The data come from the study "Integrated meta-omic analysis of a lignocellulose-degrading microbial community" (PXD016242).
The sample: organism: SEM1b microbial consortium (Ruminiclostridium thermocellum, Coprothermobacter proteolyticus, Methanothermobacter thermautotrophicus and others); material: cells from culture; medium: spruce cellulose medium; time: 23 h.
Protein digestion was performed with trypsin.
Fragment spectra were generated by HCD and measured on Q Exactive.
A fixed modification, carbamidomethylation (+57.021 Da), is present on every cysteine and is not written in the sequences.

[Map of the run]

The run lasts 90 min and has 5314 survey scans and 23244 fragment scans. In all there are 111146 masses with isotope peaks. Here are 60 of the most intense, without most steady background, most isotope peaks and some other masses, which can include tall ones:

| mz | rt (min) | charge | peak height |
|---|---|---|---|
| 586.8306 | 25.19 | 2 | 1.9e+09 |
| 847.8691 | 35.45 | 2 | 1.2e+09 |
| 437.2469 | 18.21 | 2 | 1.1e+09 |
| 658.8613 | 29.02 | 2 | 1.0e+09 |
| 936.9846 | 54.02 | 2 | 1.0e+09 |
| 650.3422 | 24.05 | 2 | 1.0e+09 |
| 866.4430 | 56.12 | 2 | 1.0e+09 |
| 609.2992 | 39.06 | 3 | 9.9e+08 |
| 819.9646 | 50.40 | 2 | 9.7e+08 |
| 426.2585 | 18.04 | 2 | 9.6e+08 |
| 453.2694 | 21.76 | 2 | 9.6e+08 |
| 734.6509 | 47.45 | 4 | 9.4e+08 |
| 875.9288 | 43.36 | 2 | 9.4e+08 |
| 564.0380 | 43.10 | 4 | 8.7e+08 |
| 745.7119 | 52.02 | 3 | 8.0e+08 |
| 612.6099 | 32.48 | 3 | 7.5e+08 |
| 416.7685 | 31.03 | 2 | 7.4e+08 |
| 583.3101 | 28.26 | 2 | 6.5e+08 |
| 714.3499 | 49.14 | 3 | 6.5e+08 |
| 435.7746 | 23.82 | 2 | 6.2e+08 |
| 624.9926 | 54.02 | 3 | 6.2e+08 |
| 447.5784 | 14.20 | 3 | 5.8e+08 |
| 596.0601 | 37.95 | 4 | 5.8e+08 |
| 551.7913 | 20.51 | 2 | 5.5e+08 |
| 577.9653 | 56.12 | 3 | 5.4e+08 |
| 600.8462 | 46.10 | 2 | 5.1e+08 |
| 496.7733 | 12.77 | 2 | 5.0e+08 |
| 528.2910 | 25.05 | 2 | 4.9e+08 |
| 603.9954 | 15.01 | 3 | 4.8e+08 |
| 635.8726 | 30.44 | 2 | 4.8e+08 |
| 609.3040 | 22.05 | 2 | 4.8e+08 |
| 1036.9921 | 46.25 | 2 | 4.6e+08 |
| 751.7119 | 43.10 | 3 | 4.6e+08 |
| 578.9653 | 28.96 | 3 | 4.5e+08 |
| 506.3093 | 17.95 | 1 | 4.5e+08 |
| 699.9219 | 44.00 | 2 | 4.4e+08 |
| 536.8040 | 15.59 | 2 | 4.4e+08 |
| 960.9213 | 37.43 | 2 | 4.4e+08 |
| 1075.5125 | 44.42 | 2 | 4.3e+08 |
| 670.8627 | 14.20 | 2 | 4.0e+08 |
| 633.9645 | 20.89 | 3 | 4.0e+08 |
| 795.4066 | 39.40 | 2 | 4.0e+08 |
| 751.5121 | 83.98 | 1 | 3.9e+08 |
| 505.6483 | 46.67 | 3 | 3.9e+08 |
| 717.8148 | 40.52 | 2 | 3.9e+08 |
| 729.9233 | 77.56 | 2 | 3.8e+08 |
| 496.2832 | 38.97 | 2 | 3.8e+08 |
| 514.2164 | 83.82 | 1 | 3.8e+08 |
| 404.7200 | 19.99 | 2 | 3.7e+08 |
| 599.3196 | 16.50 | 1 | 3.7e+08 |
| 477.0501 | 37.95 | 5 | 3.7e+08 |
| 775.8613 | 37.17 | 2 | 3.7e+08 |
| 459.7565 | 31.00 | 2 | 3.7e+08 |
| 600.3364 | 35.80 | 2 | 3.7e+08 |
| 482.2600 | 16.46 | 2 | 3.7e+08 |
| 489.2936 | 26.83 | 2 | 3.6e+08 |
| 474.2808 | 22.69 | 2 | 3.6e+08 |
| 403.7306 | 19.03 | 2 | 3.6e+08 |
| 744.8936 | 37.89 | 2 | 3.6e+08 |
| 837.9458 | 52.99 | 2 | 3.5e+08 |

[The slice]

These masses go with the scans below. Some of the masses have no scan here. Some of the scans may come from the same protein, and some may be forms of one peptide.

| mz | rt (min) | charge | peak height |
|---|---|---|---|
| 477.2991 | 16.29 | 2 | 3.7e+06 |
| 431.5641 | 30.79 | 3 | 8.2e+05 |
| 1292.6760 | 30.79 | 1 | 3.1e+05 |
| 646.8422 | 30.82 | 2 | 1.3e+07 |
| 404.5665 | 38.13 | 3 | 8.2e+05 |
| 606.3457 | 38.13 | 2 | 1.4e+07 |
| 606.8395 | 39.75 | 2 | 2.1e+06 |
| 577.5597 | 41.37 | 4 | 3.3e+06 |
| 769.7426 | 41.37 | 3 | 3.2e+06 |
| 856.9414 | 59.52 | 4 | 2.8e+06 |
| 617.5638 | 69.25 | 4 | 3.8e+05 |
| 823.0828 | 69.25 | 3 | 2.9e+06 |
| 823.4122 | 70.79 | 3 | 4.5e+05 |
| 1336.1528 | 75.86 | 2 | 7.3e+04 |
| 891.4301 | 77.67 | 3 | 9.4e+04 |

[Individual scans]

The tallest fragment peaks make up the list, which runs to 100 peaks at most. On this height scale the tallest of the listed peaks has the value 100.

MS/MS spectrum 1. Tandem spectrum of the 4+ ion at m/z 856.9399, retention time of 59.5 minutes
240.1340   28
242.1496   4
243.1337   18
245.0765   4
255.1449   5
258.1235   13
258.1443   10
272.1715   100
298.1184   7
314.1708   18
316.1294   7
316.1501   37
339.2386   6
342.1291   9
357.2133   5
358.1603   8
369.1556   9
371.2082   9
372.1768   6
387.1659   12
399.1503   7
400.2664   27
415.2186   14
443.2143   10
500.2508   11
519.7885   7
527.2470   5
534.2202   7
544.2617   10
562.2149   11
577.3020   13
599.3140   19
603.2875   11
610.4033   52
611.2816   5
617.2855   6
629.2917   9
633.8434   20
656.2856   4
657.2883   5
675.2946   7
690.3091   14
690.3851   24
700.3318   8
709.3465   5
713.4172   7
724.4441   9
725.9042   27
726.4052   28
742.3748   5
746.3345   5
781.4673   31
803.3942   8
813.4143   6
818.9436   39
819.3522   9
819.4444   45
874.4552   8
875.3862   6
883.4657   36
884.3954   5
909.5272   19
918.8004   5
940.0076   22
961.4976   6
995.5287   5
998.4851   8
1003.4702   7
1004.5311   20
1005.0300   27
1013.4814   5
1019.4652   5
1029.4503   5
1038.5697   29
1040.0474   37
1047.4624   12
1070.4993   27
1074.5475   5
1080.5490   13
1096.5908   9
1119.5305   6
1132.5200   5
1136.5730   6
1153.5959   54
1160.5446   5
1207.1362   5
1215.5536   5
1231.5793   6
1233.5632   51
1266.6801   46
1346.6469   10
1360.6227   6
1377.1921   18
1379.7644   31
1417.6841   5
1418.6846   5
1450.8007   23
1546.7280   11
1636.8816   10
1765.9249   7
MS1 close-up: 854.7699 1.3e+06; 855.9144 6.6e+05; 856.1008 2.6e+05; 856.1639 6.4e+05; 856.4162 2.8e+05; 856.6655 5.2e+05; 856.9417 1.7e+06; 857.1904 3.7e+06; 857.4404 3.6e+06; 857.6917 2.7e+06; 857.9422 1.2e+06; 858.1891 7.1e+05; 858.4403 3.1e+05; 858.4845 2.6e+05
Proposed peptide: SVEVEKPEDGYLAEIEWALLDEQGNPLKPR
Assignment confidence: 0.99
Assignments:
272.1715,y2
400.2664,y3
610.4033,y5
724.4441,y6
781.4673,y7
909.5272,y8
1038.5697,y9
519.7885,y9++
1153.5959,y10
577.3020,y10++
1266.6801,y11
633.8434,y11++
1379.7644,y12
690.3851,y12++
1450.8007,y13
725.9042,y13++
1636.8816,y14
818.9436,y14++
1765.9249,y15
883.4657,y15++
940.0076,y16++
1004.5311,y17++
1040.0474,y18++
1096.5908,y19++
1377.1921,y24++
316.1501,b3
415.2186,b4
544.2617,b5
1013.4814,b9
1070.4993,b10
1233.5632,b11
617.2855,b11++
1346.6469,b12
1417.6841,b13
709.3465,b13++
1546.7280,b14
1136.5730,b20++
255.1449,y2-NH3
874.4552,y15-H2O++
995.5287,y17-H2O++
1215.5536,b11-H2O
240.1340,internal EK-H2O
243.1337,internal EI
245.0765,internal ED
258.1235,internal WA
258.1443,internal EK
298.1184,internal EW-H2O
314.1708,internal LAE
316.1294,internal EW
339.2386,internal PLK
342.1291,internal PED
357.2133,internal VEK
358.1603,internal EVE
369.1556,internal EWA-H2O
371.2082,internal WAL
372.1768,internal EIE
387.1659,internal EWA
399.1503,internal PEDG
443.2143,internal AEIE
500.2508,internal IEWA
562.2149,internal PEDGY
675.2946,internal PEDGYL
726.4052,y13++ 13C
819.4444,y14++ 13C
1005.0300,y17++ 13C
1418.6846,b13 13C

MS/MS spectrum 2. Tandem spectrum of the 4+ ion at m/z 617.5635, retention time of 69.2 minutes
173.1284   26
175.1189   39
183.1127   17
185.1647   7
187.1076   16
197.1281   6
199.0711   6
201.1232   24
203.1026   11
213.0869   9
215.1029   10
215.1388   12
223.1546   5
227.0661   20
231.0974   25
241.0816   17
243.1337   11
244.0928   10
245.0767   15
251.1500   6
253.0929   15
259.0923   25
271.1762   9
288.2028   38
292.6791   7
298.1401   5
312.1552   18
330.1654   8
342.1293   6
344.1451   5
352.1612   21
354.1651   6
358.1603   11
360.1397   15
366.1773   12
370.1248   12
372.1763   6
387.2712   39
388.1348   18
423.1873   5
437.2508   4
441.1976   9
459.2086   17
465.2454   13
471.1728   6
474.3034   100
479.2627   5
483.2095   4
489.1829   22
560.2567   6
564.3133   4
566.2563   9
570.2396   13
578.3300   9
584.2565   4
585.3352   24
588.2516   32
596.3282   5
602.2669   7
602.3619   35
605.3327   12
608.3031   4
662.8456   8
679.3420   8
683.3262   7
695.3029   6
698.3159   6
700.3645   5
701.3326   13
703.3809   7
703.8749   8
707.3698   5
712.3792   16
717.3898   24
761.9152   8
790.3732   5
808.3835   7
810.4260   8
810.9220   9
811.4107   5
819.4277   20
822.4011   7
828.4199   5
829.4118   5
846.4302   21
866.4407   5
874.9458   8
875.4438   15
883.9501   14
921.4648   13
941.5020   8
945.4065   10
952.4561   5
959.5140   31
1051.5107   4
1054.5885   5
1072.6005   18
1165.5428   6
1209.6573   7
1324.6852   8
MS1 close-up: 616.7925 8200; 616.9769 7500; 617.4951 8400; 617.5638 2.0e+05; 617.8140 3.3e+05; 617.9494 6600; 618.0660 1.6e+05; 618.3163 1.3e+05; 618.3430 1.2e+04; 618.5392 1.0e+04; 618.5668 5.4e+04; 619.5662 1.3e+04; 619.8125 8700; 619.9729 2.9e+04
Proposed peptide: VTEEEIEDVVDHLLEDQSVIR
Assignment confidence: 0.99
Assignments:
175.1189,y1
288.2028,y2
387.2712,y3
474.3034,y4
602.3619,y5
717.3898,y6
846.4302,y7
959.5140,y8
1072.6005,y9
1209.6573,y10
605.3327,y10++
1324.6852,y11
662.8456,y11++
712.3792,y12++
761.9152,y13++
819.4277,y14++
883.9501,y15++
201.1232,b2
330.1654,b3
459.2086,b4
588.2516,b5
701.3326,b6
945.4065,b8
698.3159,b12++
271.1762,y2-NH3
585.3352,y5-NH3
292.6791,y5-H2O++
700.3645,y6-NH3
828.4199,y7-H2O
829.4118,y7-NH3
941.5020,y8-H2O
1054.5885,y9-H2O
596.3282,y10-H2O++
703.3809,y12-H2O++
810.4260,y14-H2O++
810.9220,y14-NH3++
874.9458,y15-H2O++
875.4438,y15-NH3++
183.1127,b2-H2O
312.1552,b3-H2O
441.1976,b4-H2O
570.2396,b5-H2O
683.3262,b6-H2O
173.1284,a2
560.2567,a5
187.1076,internal SV
203.1026,internal TE-CO
213.0869,internal TE-H2O
215.1029,internal DV
215.1388,internal EI-CO
223.1546,internal HL-CO
227.0661,internal ED-H2O
231.0974,internal TE
241.0816,internal EE-H2O
243.1337,internal EI
244.0928,internal DQ
245.0767,internal ED
251.1500,internal HL
253.0929,internal DH
259.0923,internal EE
342.1293,internal TEE-H2O
344.1451,internal EDV
352.1612,internal VDH
354.1651,internal EEI-H2O
358.1603,internal IED
360.1397,internal TEE
366.1773,internal DHL
370.1248,internal EEE-H2O
372.1763,internal EEI
388.1348,internal EEE
465.2454,internal VDHL
479.2627,internal DHLL
489.1829,internal TEEE

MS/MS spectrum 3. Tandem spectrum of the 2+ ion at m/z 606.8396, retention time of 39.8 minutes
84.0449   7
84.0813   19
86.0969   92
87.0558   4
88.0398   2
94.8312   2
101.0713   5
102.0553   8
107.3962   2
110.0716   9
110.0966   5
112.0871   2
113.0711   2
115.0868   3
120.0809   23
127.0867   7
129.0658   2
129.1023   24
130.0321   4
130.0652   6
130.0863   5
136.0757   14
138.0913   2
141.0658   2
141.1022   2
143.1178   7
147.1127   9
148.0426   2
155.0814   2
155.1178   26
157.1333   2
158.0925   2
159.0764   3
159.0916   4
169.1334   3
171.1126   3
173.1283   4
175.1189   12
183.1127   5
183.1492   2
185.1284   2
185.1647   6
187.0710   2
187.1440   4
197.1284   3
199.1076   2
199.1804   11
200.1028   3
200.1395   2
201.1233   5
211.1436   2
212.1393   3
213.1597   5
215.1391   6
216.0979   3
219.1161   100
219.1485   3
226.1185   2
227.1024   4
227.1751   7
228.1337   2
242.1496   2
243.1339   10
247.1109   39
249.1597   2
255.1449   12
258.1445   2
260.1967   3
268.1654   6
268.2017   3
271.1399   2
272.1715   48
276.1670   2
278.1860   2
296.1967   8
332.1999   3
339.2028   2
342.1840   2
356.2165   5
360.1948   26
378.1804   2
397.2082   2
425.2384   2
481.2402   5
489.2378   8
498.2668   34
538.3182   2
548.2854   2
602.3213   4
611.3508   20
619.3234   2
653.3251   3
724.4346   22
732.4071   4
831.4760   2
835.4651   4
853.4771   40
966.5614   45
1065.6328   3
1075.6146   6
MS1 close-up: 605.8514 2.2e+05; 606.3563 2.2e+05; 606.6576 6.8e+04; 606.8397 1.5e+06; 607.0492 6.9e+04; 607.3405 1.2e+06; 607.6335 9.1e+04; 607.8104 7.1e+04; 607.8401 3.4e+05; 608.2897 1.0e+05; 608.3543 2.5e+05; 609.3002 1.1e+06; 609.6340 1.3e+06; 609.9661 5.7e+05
Proposed peptide: M(ox)VIELLPQ(deam)PR
Assignment confidence: 0.98
Assignments:
175.1189,y1
272.1715,y2
498.2668,y4
611.3508,y5
724.4346,y6
853.4771,y7
966.5614,y8
1065.6328,y9
247.1109,b2
360.1948,b3
489.2378,b4
602.3213,b5
158.0925,y1-NH3
255.1449,y2-NH3
481.2402,y4-NH3
835.4651,y7-H2O
183.1127,b2-CH4SO
296.1967,b3-CH4SO
342.1840,b3-H2O
425.2384,b4-CH4SO
219.1161,a2
332.1999,a3
183.1492,internal LP-CO
185.1647,internal VI-CO
199.1076,internal PQ(deam)-CO
199.1804,internal LL-CO
211.1436,internal LP
213.1597,internal VI
215.1391,internal IE-CO
227.1024,internal PQ(deam)
227.1751,internal LL
243.1339,internal IE
356.2165,internal IEL
84.0449,Imm-E-H2O
86.0969,Imm-L/I
102.0553,Imm-E
112.0871,Imm-R-NH3

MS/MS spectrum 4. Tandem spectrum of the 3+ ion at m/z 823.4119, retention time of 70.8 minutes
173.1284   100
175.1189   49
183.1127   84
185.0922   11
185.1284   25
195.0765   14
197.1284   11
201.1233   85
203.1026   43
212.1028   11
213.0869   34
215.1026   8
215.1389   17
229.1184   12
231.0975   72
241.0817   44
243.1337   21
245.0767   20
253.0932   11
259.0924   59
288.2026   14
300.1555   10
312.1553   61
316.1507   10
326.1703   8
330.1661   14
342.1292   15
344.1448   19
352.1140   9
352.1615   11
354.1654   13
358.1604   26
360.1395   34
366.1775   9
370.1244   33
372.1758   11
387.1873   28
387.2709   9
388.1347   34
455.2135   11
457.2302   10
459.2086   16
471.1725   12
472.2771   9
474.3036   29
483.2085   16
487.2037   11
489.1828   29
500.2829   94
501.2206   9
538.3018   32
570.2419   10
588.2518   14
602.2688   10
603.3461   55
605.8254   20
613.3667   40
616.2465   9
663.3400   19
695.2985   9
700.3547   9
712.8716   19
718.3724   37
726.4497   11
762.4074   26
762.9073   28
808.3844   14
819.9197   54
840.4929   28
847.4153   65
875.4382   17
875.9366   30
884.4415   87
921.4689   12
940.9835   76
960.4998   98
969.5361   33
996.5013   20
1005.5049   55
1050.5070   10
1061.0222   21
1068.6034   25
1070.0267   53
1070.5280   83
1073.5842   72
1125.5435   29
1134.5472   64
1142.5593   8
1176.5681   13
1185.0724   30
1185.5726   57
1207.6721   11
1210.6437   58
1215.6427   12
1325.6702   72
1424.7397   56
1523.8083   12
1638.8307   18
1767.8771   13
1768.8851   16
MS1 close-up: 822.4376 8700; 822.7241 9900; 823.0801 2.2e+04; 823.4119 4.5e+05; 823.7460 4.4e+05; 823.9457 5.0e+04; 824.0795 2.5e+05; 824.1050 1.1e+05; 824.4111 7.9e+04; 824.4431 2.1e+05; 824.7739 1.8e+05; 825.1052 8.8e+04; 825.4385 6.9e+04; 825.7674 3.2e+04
Against scan 2, this peptide measures about 0.99 Da heavier. Shared peaks include that scan's b2, b3, b4, b5, y1, y2, y3 and y4. Shifted by that mass: that scan's y5 to 603.3461, y6 to 718.3724, y7 to 847.4153, y8 to 960.4998, y9 to 1073.5842.
Proposed peptide: VTEEEIEDVVDHLLEDQ(deam)SVIR
Assignment confidence: 0.99
Assignments:
175.1189,y1
288.2026,y2
387.2709,y3
474.3036,y4
603.3461,y5
718.3724,y6
847.4153,y7
960.4998,y8
1073.5842,y9
1210.6437,y10
605.8254,y10++
1325.6702,y11
663.3400,y11++
1424.7397,y12
712.8716,y12++
1523.8083,y13
762.4074,y13++
1638.8307,y14
819.9197,y14++
1767.8771,y15
884.4415,y15++
940.9835,y16++
1005.5049,y17++
1070.0267,y18++
1134.5472,y19++
1185.0724,y20++
201.1233,b2
330.1661,b3
459.2086,b4
588.2518,b5
875.4382,y15-H2O++
996.5013,y17-H2O++
1061.0222,y18-H2O++
1176.5681,y20-NH3++
183.1127,b2-H2O
312.1553,b3-H2O
570.2419,b5-H2O
173.1284,a2
203.1026,internal TE-CO
213.0869,internal TE-H2O
215.1026,internal DV
215.1389,internal EI-CO
231.0975,internal TE
241.0817,internal EE-H2O
243.1337,internal EI
245.0767,internal ED
253.0932,internal DH
259.0924,internal EE
316.1507,internal Q(deam)SV
342.1292,internal TEE-H2O
344.1448,internal EDV
352.1615,internal VDH
354.1654,internal EEI-H2O
358.1604,internal IED
360.1395,internal TEE
366.1775,internal DHL
370.1244,internal EEE-H2O
372.1758,internal EEI
388.1347,internal EEE
457.2302,internal IEDV
487.2037,internal EIED
489.1828,internal TEEE
501.2206,internal EEEI
762.9073,y13++ 13C
875.9366,y15-H2O++ 13C
1070.5280,y18++ 13C
1185.5726,y20++ 13C
1768.8851,y15 13C

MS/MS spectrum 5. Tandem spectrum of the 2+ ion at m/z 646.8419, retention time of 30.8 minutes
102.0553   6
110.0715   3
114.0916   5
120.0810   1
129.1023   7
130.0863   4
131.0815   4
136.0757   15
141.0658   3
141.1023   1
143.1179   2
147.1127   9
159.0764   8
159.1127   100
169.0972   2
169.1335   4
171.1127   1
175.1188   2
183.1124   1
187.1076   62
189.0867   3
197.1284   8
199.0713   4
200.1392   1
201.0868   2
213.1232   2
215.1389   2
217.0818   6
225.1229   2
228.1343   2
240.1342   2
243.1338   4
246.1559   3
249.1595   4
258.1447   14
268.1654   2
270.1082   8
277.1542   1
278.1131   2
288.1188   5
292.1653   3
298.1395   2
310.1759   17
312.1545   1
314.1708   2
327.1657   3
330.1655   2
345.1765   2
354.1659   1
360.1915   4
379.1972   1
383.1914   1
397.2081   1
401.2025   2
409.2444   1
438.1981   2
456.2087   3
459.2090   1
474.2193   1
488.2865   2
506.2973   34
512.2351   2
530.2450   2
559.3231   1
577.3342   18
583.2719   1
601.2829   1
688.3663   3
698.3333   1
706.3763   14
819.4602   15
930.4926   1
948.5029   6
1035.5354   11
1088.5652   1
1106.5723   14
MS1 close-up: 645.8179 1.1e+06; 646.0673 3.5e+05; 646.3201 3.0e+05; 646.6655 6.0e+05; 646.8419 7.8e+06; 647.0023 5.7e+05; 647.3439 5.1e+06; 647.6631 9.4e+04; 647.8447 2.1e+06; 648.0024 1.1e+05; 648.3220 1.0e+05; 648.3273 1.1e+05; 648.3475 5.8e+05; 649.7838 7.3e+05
Proposed peptide: SVASELEAPVYK
Assignment confidence: 0.99
Assignments:
147.1127,y1
310.1759,y2
409.2444,y3
506.2973,y4
577.3342,y5
706.3763,y6
819.4602,y7
948.5029,y8
1035.5354,y9
1106.5723,y10
187.1076,b2
258.1447,b3
345.1765,b4
474.2193,b5
129.1023,y1-H2O
130.0863,y1-NH3
292.1653,y2-H2O
488.2865,y4-H2O
688.3663,y6-H2O
930.4926,y8-H2O
1088.5652,y10-H2O
169.0972,b2-H2O
240.1342,b3-H2O
327.1657,b4-H2O
456.2087,b5-H2O
698.3333,b7-H2O
159.1127,a2
131.0815,internal AS-CO
141.0658,internal AS-H2O
143.1179,internal VA-CO
159.0764,internal AS
169.1335,internal PV-CO
171.1127,internal VA
189.0867,internal SE-CO
197.1284,internal PV
199.0713,internal SE-H2O
201.0868,internal EA
215.1389,internal EL-CO
217.0818,internal SE
225.1229,internal EL-H2O
243.1338,internal EL
268.1654,internal APV
270.1082,internal ASE-H2O
288.1188,internal ASE
298.1395,internal EAP
312.1545,internal SEL-H2O
314.1708,internal LEA
330.1655,internal SEL
360.1915,internal PVY
397.2081,internal EAPV
401.2025,internal ASEL
459.2090,internal SELE
102.0553,Imm-E
136.0757,Imm-Y

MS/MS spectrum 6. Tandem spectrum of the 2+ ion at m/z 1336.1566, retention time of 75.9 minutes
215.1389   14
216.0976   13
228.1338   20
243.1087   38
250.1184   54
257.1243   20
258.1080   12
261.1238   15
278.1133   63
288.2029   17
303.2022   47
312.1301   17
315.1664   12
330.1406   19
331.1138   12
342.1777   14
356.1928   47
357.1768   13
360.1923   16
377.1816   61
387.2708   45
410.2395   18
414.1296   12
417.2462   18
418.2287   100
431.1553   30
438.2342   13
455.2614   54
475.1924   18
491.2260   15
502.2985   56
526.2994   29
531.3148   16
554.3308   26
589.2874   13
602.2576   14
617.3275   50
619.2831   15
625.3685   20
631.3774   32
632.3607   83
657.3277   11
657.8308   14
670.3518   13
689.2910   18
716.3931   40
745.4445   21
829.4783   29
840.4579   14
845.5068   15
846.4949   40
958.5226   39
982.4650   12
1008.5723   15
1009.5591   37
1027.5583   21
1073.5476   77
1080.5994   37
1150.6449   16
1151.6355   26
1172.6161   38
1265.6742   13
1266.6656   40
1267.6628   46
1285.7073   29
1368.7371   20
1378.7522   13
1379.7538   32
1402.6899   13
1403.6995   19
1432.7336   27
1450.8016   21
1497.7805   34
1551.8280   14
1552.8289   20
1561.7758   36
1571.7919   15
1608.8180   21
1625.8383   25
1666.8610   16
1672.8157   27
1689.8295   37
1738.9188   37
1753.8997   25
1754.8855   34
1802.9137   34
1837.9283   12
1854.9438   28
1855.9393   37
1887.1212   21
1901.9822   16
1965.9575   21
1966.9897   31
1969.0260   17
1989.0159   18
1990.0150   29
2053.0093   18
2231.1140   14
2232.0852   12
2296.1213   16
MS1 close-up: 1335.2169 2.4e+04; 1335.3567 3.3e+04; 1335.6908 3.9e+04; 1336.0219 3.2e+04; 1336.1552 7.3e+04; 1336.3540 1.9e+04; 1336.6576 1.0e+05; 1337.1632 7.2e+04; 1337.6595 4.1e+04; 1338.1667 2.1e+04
Proposed peptide: NYVNQSYLQEM(ox)LVDEIVDDVLR
Assignment confidence: 0.99
Assignments:
288.2029,y2
387.2708,y3
502.2985,y4
617.3275,y5
716.3931,y6
829.4783,y7
958.5226,y8
1073.5476,y9
1172.6161,y10
1285.7073,y11
1432.7336,y12
1561.7758,y13
1689.8295,y14
1802.9137,y15
2053.0093,y17
278.1133,b2
377.1816,b3
491.2260,b4
619.2831,b5
982.4650,b8
1368.7371,y12-CH4SO
1497.7805,y13-CH4SO
1625.8383,y14-CH4SO
1672.8157,y14-NH3
1738.9188,y15-CH4SO
1901.9822,y16-CH4SO
1989.0159,y17-CH4SO
2231.1140,y19-CH4SO
602.2576,b5-NH3
689.2910,b6-NH3
250.1184,a2
312.1301,internal NQS-H2O
330.1406,internal NQS
342.1777,internal VNQ
360.1923,internal M(ox)LV
1990.0150,y17-CH4SO 13C

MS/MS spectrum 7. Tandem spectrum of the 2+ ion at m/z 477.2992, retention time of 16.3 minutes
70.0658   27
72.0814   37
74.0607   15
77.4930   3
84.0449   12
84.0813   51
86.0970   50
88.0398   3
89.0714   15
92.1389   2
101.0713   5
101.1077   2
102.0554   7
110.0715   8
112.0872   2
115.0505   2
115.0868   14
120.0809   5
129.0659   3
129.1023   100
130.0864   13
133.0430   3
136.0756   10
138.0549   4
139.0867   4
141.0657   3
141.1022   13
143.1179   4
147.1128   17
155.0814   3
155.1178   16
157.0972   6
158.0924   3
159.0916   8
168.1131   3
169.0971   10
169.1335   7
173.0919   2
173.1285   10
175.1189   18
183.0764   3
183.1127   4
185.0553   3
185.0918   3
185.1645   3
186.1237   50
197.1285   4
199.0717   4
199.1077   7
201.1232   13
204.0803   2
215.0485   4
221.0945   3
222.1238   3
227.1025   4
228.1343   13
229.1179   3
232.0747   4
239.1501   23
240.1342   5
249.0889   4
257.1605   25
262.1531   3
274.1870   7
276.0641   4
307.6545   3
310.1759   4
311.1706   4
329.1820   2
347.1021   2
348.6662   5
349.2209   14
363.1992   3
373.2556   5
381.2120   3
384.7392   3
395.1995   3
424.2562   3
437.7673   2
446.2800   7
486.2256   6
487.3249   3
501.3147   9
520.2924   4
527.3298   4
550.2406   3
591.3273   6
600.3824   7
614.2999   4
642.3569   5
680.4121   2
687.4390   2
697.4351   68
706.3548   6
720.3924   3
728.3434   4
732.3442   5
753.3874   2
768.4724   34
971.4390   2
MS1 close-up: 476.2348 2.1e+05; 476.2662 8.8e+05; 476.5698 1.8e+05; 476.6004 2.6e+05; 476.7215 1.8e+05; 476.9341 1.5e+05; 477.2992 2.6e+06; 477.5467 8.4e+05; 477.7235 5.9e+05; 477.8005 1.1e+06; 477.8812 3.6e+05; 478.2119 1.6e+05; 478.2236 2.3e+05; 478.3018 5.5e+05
Proposed peptide: GKAPVNLVR
Assignment confidence: 0.99
Assignments:
175.1189,y1
274.1870,y2
501.3147,y4
600.3824,y5
697.4351,y6
349.2209,y6++
768.4724,y7
384.7392,y7++
186.1237,b2
257.1605,b3
680.4121,b7
158.0924,y1-NH3
168.1131,b2-H2O
169.0971,b2-NH3
239.1501,b3-H2O
240.1342,b3-NH3
169.1335,internal PV-CO
197.1285,internal PV
228.1343,internal NL
311.1706,internal PVN
424.2562,internal PVNL
70.0658,Imm-P
72.0814,Imm-V
84.0813,Imm-K-NH3
86.0970,Imm-L/I
101.1077,Imm-K
112.0872,Imm-R-NH3

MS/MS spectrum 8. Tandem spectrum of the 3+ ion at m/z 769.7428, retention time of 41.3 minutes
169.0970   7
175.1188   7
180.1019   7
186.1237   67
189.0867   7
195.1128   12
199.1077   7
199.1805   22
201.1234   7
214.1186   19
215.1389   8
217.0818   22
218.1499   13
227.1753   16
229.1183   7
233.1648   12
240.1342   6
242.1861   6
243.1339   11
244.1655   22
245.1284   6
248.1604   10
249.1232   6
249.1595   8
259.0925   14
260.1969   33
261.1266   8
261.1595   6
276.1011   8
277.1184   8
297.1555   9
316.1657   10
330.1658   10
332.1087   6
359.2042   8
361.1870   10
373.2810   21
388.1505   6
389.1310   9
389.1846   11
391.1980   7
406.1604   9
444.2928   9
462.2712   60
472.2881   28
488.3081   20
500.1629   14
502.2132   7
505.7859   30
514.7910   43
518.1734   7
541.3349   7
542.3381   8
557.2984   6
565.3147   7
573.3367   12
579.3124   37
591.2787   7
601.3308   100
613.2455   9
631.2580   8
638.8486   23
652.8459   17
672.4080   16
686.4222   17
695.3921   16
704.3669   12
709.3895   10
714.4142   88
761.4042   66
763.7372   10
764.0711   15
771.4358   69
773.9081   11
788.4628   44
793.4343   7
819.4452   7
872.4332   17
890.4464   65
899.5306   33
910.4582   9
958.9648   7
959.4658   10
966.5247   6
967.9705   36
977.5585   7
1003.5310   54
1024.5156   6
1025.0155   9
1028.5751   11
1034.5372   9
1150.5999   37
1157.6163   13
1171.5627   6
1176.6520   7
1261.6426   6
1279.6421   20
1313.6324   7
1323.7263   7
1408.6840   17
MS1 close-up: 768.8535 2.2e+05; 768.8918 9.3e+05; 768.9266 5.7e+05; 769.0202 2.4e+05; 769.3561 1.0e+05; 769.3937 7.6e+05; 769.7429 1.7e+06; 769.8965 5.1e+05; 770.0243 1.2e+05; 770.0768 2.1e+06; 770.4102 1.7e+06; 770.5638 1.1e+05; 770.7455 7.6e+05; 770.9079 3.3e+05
Proposed peptide: RTTIEIGKEEFLEGTDDLLK
Assignment confidence: 0.99
Assignments:
260.1969,y2
373.2810,y3
488.3081,y4
761.4042,y7
890.4464,y8
1003.5310,y9
1150.5999,y10
1279.6421,y11
1408.6840,y12
359.2042,b3
472.2881,b4
601.3308,b5
714.4142,b6
771.4358,b7
899.5306,b8
1028.5751,b9
514.7910,b9++
1157.6163,b10
579.3124,b10++
652.8459,b11++
709.3895,b12++
773.9081,b13++
910.4582,b16++
967.9705,b17++
1024.5156,b18++
242.1861,y2-H2O
872.4332,y8-H2O
1261.6426,y11-H2O
505.7859,b9-H2O++
958.9648,b17-H2O++
959.4658,b17-NH3++
444.2928,a4
573.3367,a5
686.4222,a6
763.7372,prec-H2O+++
764.0711,prec-NH3+++
186.1237,internal GK
189.0867,internal TD-CO
199.1805,internal LL-CO
201.1234,internal DL-CO
215.1389,internal TI
217.0818,internal TD
227.1753,internal LL
229.1183,internal DL
233.1648,internal FL-CO
243.1339,internal IE
249.1232,internal EF-CO
259.0925,internal EE
261.1595,internal FL
277.1184,internal EF
332.1087,internal TDD
388.1505,internal EEF-H2O
389.1310,internal GTDD
406.1604,internal EEF
1025.0155,b18++ 13C

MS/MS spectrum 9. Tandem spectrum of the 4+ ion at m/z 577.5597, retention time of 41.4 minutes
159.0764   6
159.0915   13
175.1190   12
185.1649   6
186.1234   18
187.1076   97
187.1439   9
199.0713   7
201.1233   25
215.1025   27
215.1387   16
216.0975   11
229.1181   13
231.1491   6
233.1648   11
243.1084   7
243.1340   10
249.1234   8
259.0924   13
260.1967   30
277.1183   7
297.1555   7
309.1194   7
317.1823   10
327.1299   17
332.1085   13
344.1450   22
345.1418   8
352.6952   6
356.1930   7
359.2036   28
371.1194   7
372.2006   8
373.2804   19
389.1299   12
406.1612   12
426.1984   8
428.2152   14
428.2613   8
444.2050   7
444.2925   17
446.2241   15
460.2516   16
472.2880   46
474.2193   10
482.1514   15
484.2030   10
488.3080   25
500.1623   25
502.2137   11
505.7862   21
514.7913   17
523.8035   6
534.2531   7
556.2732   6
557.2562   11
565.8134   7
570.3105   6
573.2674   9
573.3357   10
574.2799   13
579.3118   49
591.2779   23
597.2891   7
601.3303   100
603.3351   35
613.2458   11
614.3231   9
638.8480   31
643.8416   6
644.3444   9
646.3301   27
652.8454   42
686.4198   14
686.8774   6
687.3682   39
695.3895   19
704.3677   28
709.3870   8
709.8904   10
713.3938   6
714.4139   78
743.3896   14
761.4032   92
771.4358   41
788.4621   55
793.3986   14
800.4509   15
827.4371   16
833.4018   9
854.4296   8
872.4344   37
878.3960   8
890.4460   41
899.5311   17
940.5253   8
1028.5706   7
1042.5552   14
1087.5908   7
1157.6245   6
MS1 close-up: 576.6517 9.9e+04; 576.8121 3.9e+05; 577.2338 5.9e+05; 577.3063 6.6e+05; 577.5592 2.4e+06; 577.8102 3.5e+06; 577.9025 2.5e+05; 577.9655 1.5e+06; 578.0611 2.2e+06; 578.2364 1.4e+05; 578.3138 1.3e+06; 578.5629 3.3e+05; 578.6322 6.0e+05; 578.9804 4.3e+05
The same neutral mass as scan 8, in a different charge state and at about the same time. Recurring here: scan 8's b10++, b11++, b12++, y2, y3, y4, y7 and y8.
Proposed peptide: RTTIEIGKEEFLEGTDDLLK
Assignment confidence: 0.99
Assignments:
260.1967,y2
373.2804,y3
187.1439,y3++
488.3080,y4
603.3351,y5
352.6952,y6++
761.4032,y7
890.4460,y8
359.2036,b3
472.2880,b4
601.3303,b5
714.4139,b6
771.4358,b7
899.5311,b8
1028.5706,b9
514.7913,b9++
1157.6245,b10
579.3118,b10++
652.8454,b11++
709.3870,b12++
743.3896,y7-H2O
372.2006,y7-H2O++
872.4344,y8-H2O
505.7862,b9-H2O++
570.3105,b10-H2O++
643.8416,b11-H2O++
444.2925,a4
573.3357,a5
686.4198,a6
159.0764,internal GT
186.1234,internal GK
201.1233,internal DL-CO
215.1387,internal TI
229.1181,internal DL
243.1340,internal IE
249.1234,internal EF-CO
259.0924,internal EE
277.1183,internal EF
332.1085,internal TDD
344.1450,internal DDL
389.1299,internal GTDD
406.1612,internal EEF
534.2531,internal KEEF
644.3444,b11-H2O++ 13C
709.8904,b12++ 13C

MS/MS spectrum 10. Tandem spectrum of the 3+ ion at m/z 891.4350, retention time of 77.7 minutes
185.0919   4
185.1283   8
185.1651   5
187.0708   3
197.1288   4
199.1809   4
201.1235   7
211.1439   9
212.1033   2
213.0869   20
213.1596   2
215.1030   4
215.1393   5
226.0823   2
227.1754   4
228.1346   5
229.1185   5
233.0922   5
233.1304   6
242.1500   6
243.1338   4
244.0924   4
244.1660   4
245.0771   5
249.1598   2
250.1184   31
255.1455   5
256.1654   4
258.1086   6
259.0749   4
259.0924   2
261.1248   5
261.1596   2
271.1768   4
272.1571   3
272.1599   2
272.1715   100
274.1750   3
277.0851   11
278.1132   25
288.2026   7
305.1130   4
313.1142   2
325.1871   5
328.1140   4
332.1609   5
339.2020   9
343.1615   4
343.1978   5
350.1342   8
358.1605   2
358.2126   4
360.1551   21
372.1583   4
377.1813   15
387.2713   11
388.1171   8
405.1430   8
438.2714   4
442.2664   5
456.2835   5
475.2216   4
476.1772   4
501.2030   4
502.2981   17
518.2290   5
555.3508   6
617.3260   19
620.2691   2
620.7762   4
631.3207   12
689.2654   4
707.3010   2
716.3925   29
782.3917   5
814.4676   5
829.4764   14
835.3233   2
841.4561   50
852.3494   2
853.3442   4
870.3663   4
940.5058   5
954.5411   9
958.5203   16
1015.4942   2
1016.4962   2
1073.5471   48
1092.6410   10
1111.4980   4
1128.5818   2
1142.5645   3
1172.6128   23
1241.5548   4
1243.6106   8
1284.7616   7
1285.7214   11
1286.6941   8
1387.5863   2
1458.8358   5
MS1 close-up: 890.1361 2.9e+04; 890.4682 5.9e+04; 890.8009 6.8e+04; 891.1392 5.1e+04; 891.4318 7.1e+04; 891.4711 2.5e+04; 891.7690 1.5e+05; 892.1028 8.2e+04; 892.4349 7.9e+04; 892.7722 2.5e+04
Compared with scan 6, the neutral mass is about 0.98 Da heavier. Shared peaks include scan 6's y3, y4, y5, y6, y7, y8, y9 and y10. Moved by the same mass: scan 6's b5 to 620.2691.
Proposed peptide: NYVNQ(deam)SYLQEM(ox)LVDEIVDDVLR
Assignment confidence: 0.60
Other contenders: NYVN(deam)QSYLQEM(ox)LVDEIVDDVLR, 0.35
Localization is not certain.
Assignments for the first candidate:
288.2026,y2
387.2713,y3
502.2981,y4
617.3260,y5
716.3925,y6
829.4764,y7
958.5203,y8
1073.5471,y9
1172.6128,y10
278.1132,b2
377.1813,b3
620.2691,b5
707.3010,b6
870.3663,b7
1111.4980,b9
1387.5863,b11
271.1768,y2-NH3
940.5058,y8-H2O
360.1551,b3-NH3
852.3494,b7-H2O
853.3442,b7-NH3
250.1184,a2
343.1615,internal VNQ(deam)
358.1605,internal DEI
405.1430,internal QEM(ox)
475.2216,internal M(ox)LVD
518.2290,internal LQEM(ox)

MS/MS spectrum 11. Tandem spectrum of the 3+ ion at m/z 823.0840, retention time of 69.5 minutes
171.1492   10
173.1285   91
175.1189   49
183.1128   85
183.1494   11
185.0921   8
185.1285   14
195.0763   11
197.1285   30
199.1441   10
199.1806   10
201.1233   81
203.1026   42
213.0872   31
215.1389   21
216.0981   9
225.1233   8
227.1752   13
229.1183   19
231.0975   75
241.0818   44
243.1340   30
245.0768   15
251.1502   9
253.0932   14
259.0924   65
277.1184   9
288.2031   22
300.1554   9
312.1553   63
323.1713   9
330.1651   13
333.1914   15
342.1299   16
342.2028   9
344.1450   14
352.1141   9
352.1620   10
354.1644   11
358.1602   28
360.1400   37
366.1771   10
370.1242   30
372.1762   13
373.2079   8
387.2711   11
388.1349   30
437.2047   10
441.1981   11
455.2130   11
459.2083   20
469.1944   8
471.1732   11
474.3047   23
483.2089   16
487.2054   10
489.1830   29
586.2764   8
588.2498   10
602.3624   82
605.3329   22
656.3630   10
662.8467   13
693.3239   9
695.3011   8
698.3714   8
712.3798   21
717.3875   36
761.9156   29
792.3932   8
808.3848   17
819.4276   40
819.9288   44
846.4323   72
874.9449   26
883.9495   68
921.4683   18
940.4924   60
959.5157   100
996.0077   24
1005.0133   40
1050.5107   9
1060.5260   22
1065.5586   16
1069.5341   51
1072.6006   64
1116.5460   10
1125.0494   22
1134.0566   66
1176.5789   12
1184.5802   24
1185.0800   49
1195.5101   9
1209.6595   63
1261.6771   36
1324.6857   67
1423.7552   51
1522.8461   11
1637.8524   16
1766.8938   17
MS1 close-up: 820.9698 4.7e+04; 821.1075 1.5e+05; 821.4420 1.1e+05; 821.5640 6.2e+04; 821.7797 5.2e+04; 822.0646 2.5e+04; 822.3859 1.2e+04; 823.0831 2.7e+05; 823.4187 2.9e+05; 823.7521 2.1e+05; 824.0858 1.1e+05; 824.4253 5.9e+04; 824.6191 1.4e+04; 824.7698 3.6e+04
Same neutral mass as scan 2, in a different charge state and at about the same time. The peaks in common include scan 2's y10, y10++, y11, y11++, y12++, y13++, y14++ and y15++.
Proposed peptide: VTEEEIEDVVDHLLEDQSVIR
Assignment confidence: 0.99
Assignments:
175.1189,y1
288.2031,y2
387.2711,y3
474.3047,y4
602.3624,y5
717.3875,y6
846.4323,y7
959.5157,y8
1072.6006,y9
1209.6595,y10
605.3329,y10++
1324.6857,y11
662.8467,y11++
1423.7552,y12
712.3798,y12++
761.9156,y13++
1637.8524,y14
819.4276,y14++
1766.8938,y15
883.9495,y15++
940.4924,y16++
1005.0133,y17++
1069.5341,y18++
1134.0566,y19++
1184.5802,y20++
201.1233,b2
330.1651,b3
459.2083,b4
588.2498,b5
874.9449,y15-H2O++
996.0077,y17-H2O++
1060.5260,y18-H2O++
1125.0494,y19-H2O++
183.1128,b2-H2O
312.1553,b3-H2O
441.1981,b4-H2O
173.1285,a2
171.1492,internal VV-CO
199.1441,internal VV
199.1806,internal LL-CO
203.1026,internal TE-CO
213.0872,internal TE-H2O
215.1389,internal EI-CO
216.0981,internal QS
225.1233,internal EI-H2O
227.1752,internal LL
231.0975,internal TE
241.0818,internal EE-H2O
243.1340,internal EI
245.0768,internal ED
251.1502,internal HL
253.0932,internal DH
259.0924,internal EE
342.1299,internal TEE-H2O
344.1450,internal EDV
352.1620,internal VDH
354.1644,internal EEI-H2O
358.1602,internal IED
360.1400,internal TEE
366.1771,internal DHL
370.1242,internal EEE-H2O
372.1762,internal EEI
388.1349,internal EEE
487.2054,internal EIED
489.1830,internal TEEE
819.9288,y14++ 13C
1185.0800,y20++ 13C

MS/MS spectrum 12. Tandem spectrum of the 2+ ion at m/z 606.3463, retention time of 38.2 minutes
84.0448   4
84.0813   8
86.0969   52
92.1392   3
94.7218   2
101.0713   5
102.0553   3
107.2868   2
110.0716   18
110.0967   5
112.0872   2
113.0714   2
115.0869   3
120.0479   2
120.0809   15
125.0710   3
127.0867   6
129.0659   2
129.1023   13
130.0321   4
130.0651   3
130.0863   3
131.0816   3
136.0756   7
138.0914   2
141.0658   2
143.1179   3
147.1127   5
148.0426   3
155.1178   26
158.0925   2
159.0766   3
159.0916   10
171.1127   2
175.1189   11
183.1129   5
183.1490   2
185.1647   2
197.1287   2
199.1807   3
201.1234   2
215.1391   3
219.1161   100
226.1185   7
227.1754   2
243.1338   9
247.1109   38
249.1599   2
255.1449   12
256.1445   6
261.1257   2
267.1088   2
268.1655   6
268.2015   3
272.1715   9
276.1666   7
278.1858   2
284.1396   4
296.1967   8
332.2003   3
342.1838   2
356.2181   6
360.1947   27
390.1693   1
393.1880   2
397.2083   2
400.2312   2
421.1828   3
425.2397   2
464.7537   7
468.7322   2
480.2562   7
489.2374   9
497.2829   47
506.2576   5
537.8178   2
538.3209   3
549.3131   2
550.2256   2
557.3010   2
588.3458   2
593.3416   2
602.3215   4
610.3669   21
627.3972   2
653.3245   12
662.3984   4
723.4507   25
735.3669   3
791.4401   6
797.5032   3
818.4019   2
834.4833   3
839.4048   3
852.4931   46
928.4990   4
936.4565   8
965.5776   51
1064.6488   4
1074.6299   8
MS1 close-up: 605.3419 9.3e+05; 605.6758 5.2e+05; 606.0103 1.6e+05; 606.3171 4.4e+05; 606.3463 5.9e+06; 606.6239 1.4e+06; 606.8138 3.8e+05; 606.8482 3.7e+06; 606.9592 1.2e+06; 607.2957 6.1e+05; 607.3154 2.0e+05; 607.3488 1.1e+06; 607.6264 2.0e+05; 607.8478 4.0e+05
Compared with scan 3, the neutral mass is about 0.99 Da lighter. Shared peaks include scan 3's b2, b3, b4, b5, y1 and y2. Shifted by that mass: scan 3's y4 to 497.2829, y5 to 610.3669, y6 to 723.4507, y7 to 852.4931, y8 to 965.5776.
Proposed peptide: M(ox)VIELLPQPR
Assignment confidence: 0.99
Assignments:
175.1189,y1
272.1715,y2
400.2312,y3
497.2829,y4
610.3669,y5
723.4507,y6
852.4931,y7
965.5776,y8
1064.6488,y9
247.1109,b2
360.1947,b3
489.2374,b4
602.3215,b5
158.0925,y1-NH3
255.1449,y2-NH3
480.2562,y4-NH3
593.3416,y5-NH3
834.4833,y7-H2O
183.1129,b2-CH4SO
296.1967,b3-CH4SO
342.1838,b3-H2O
425.2397,b4-CH4SO
538.3209,b5-CH4SO
120.0479,a1
219.1161,a2
332.2003,a3
199.1807,internal LL-CO
215.1391,internal IE-CO
226.1185,internal PQ
227.1754,internal LL
243.1338,internal IE
356.2181,internal IEL
84.0448,Imm-E-H2O
86.0969,Imm-L/I
101.0713,Imm-Q
102.0553,Imm-E
112.0872,Imm-R-NH3

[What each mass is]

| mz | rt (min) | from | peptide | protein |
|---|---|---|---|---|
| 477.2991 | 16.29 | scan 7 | GKAPVNLVR | tig |
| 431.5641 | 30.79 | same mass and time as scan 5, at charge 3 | SVASELEAPVYK | tig |
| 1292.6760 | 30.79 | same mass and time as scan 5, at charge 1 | SVASELEAPVYK | tig |
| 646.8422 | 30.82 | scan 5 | SVASELEAPVYK | tig |
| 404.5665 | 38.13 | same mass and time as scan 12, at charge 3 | M(ox)VIELLPQPR | tig |
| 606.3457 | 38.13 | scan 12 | M(ox)VIELLPQPR | tig |
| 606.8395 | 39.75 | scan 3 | M(ox)VIELLPQ(deam)PR | tig |
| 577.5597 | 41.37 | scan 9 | RTTIEIGKEEFLEGTDDLLK | tig |
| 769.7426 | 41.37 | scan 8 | RTTIEIGKEEFLEGTDDLLK | tig |
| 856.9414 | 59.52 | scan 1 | SVEVEKPEDGYLAEIEWALLDEQGNPLKPR | tig |
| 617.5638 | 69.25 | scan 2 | VTEEEIEDVVDHLLEDQSVIR | tig |
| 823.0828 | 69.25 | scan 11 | VTEEEIEDVVDHLLEDQSVIR | tig |
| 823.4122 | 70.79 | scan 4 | VTEEEIEDVVDHLLEDQ(deam)SVIR | tig |
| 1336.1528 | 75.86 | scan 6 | NYVNQSYLQEM(ox)LVDEIVDDVLR | tig |
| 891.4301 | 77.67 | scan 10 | NYVNQ(deam)SYLQEM(ox)LVDEIVDDVLR (site uncertain) | tig |

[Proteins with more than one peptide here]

- Scans 1, 2, 3, 4, 5, 6, 7, 8, 9, 10, 11 and 12: 7 peptides of Trigger factor (tig, B5Y8Q5, Coprothermobacter proteolyticus). These scans cover residues 45-87, 104-113 and 130-200 of its 399 residues.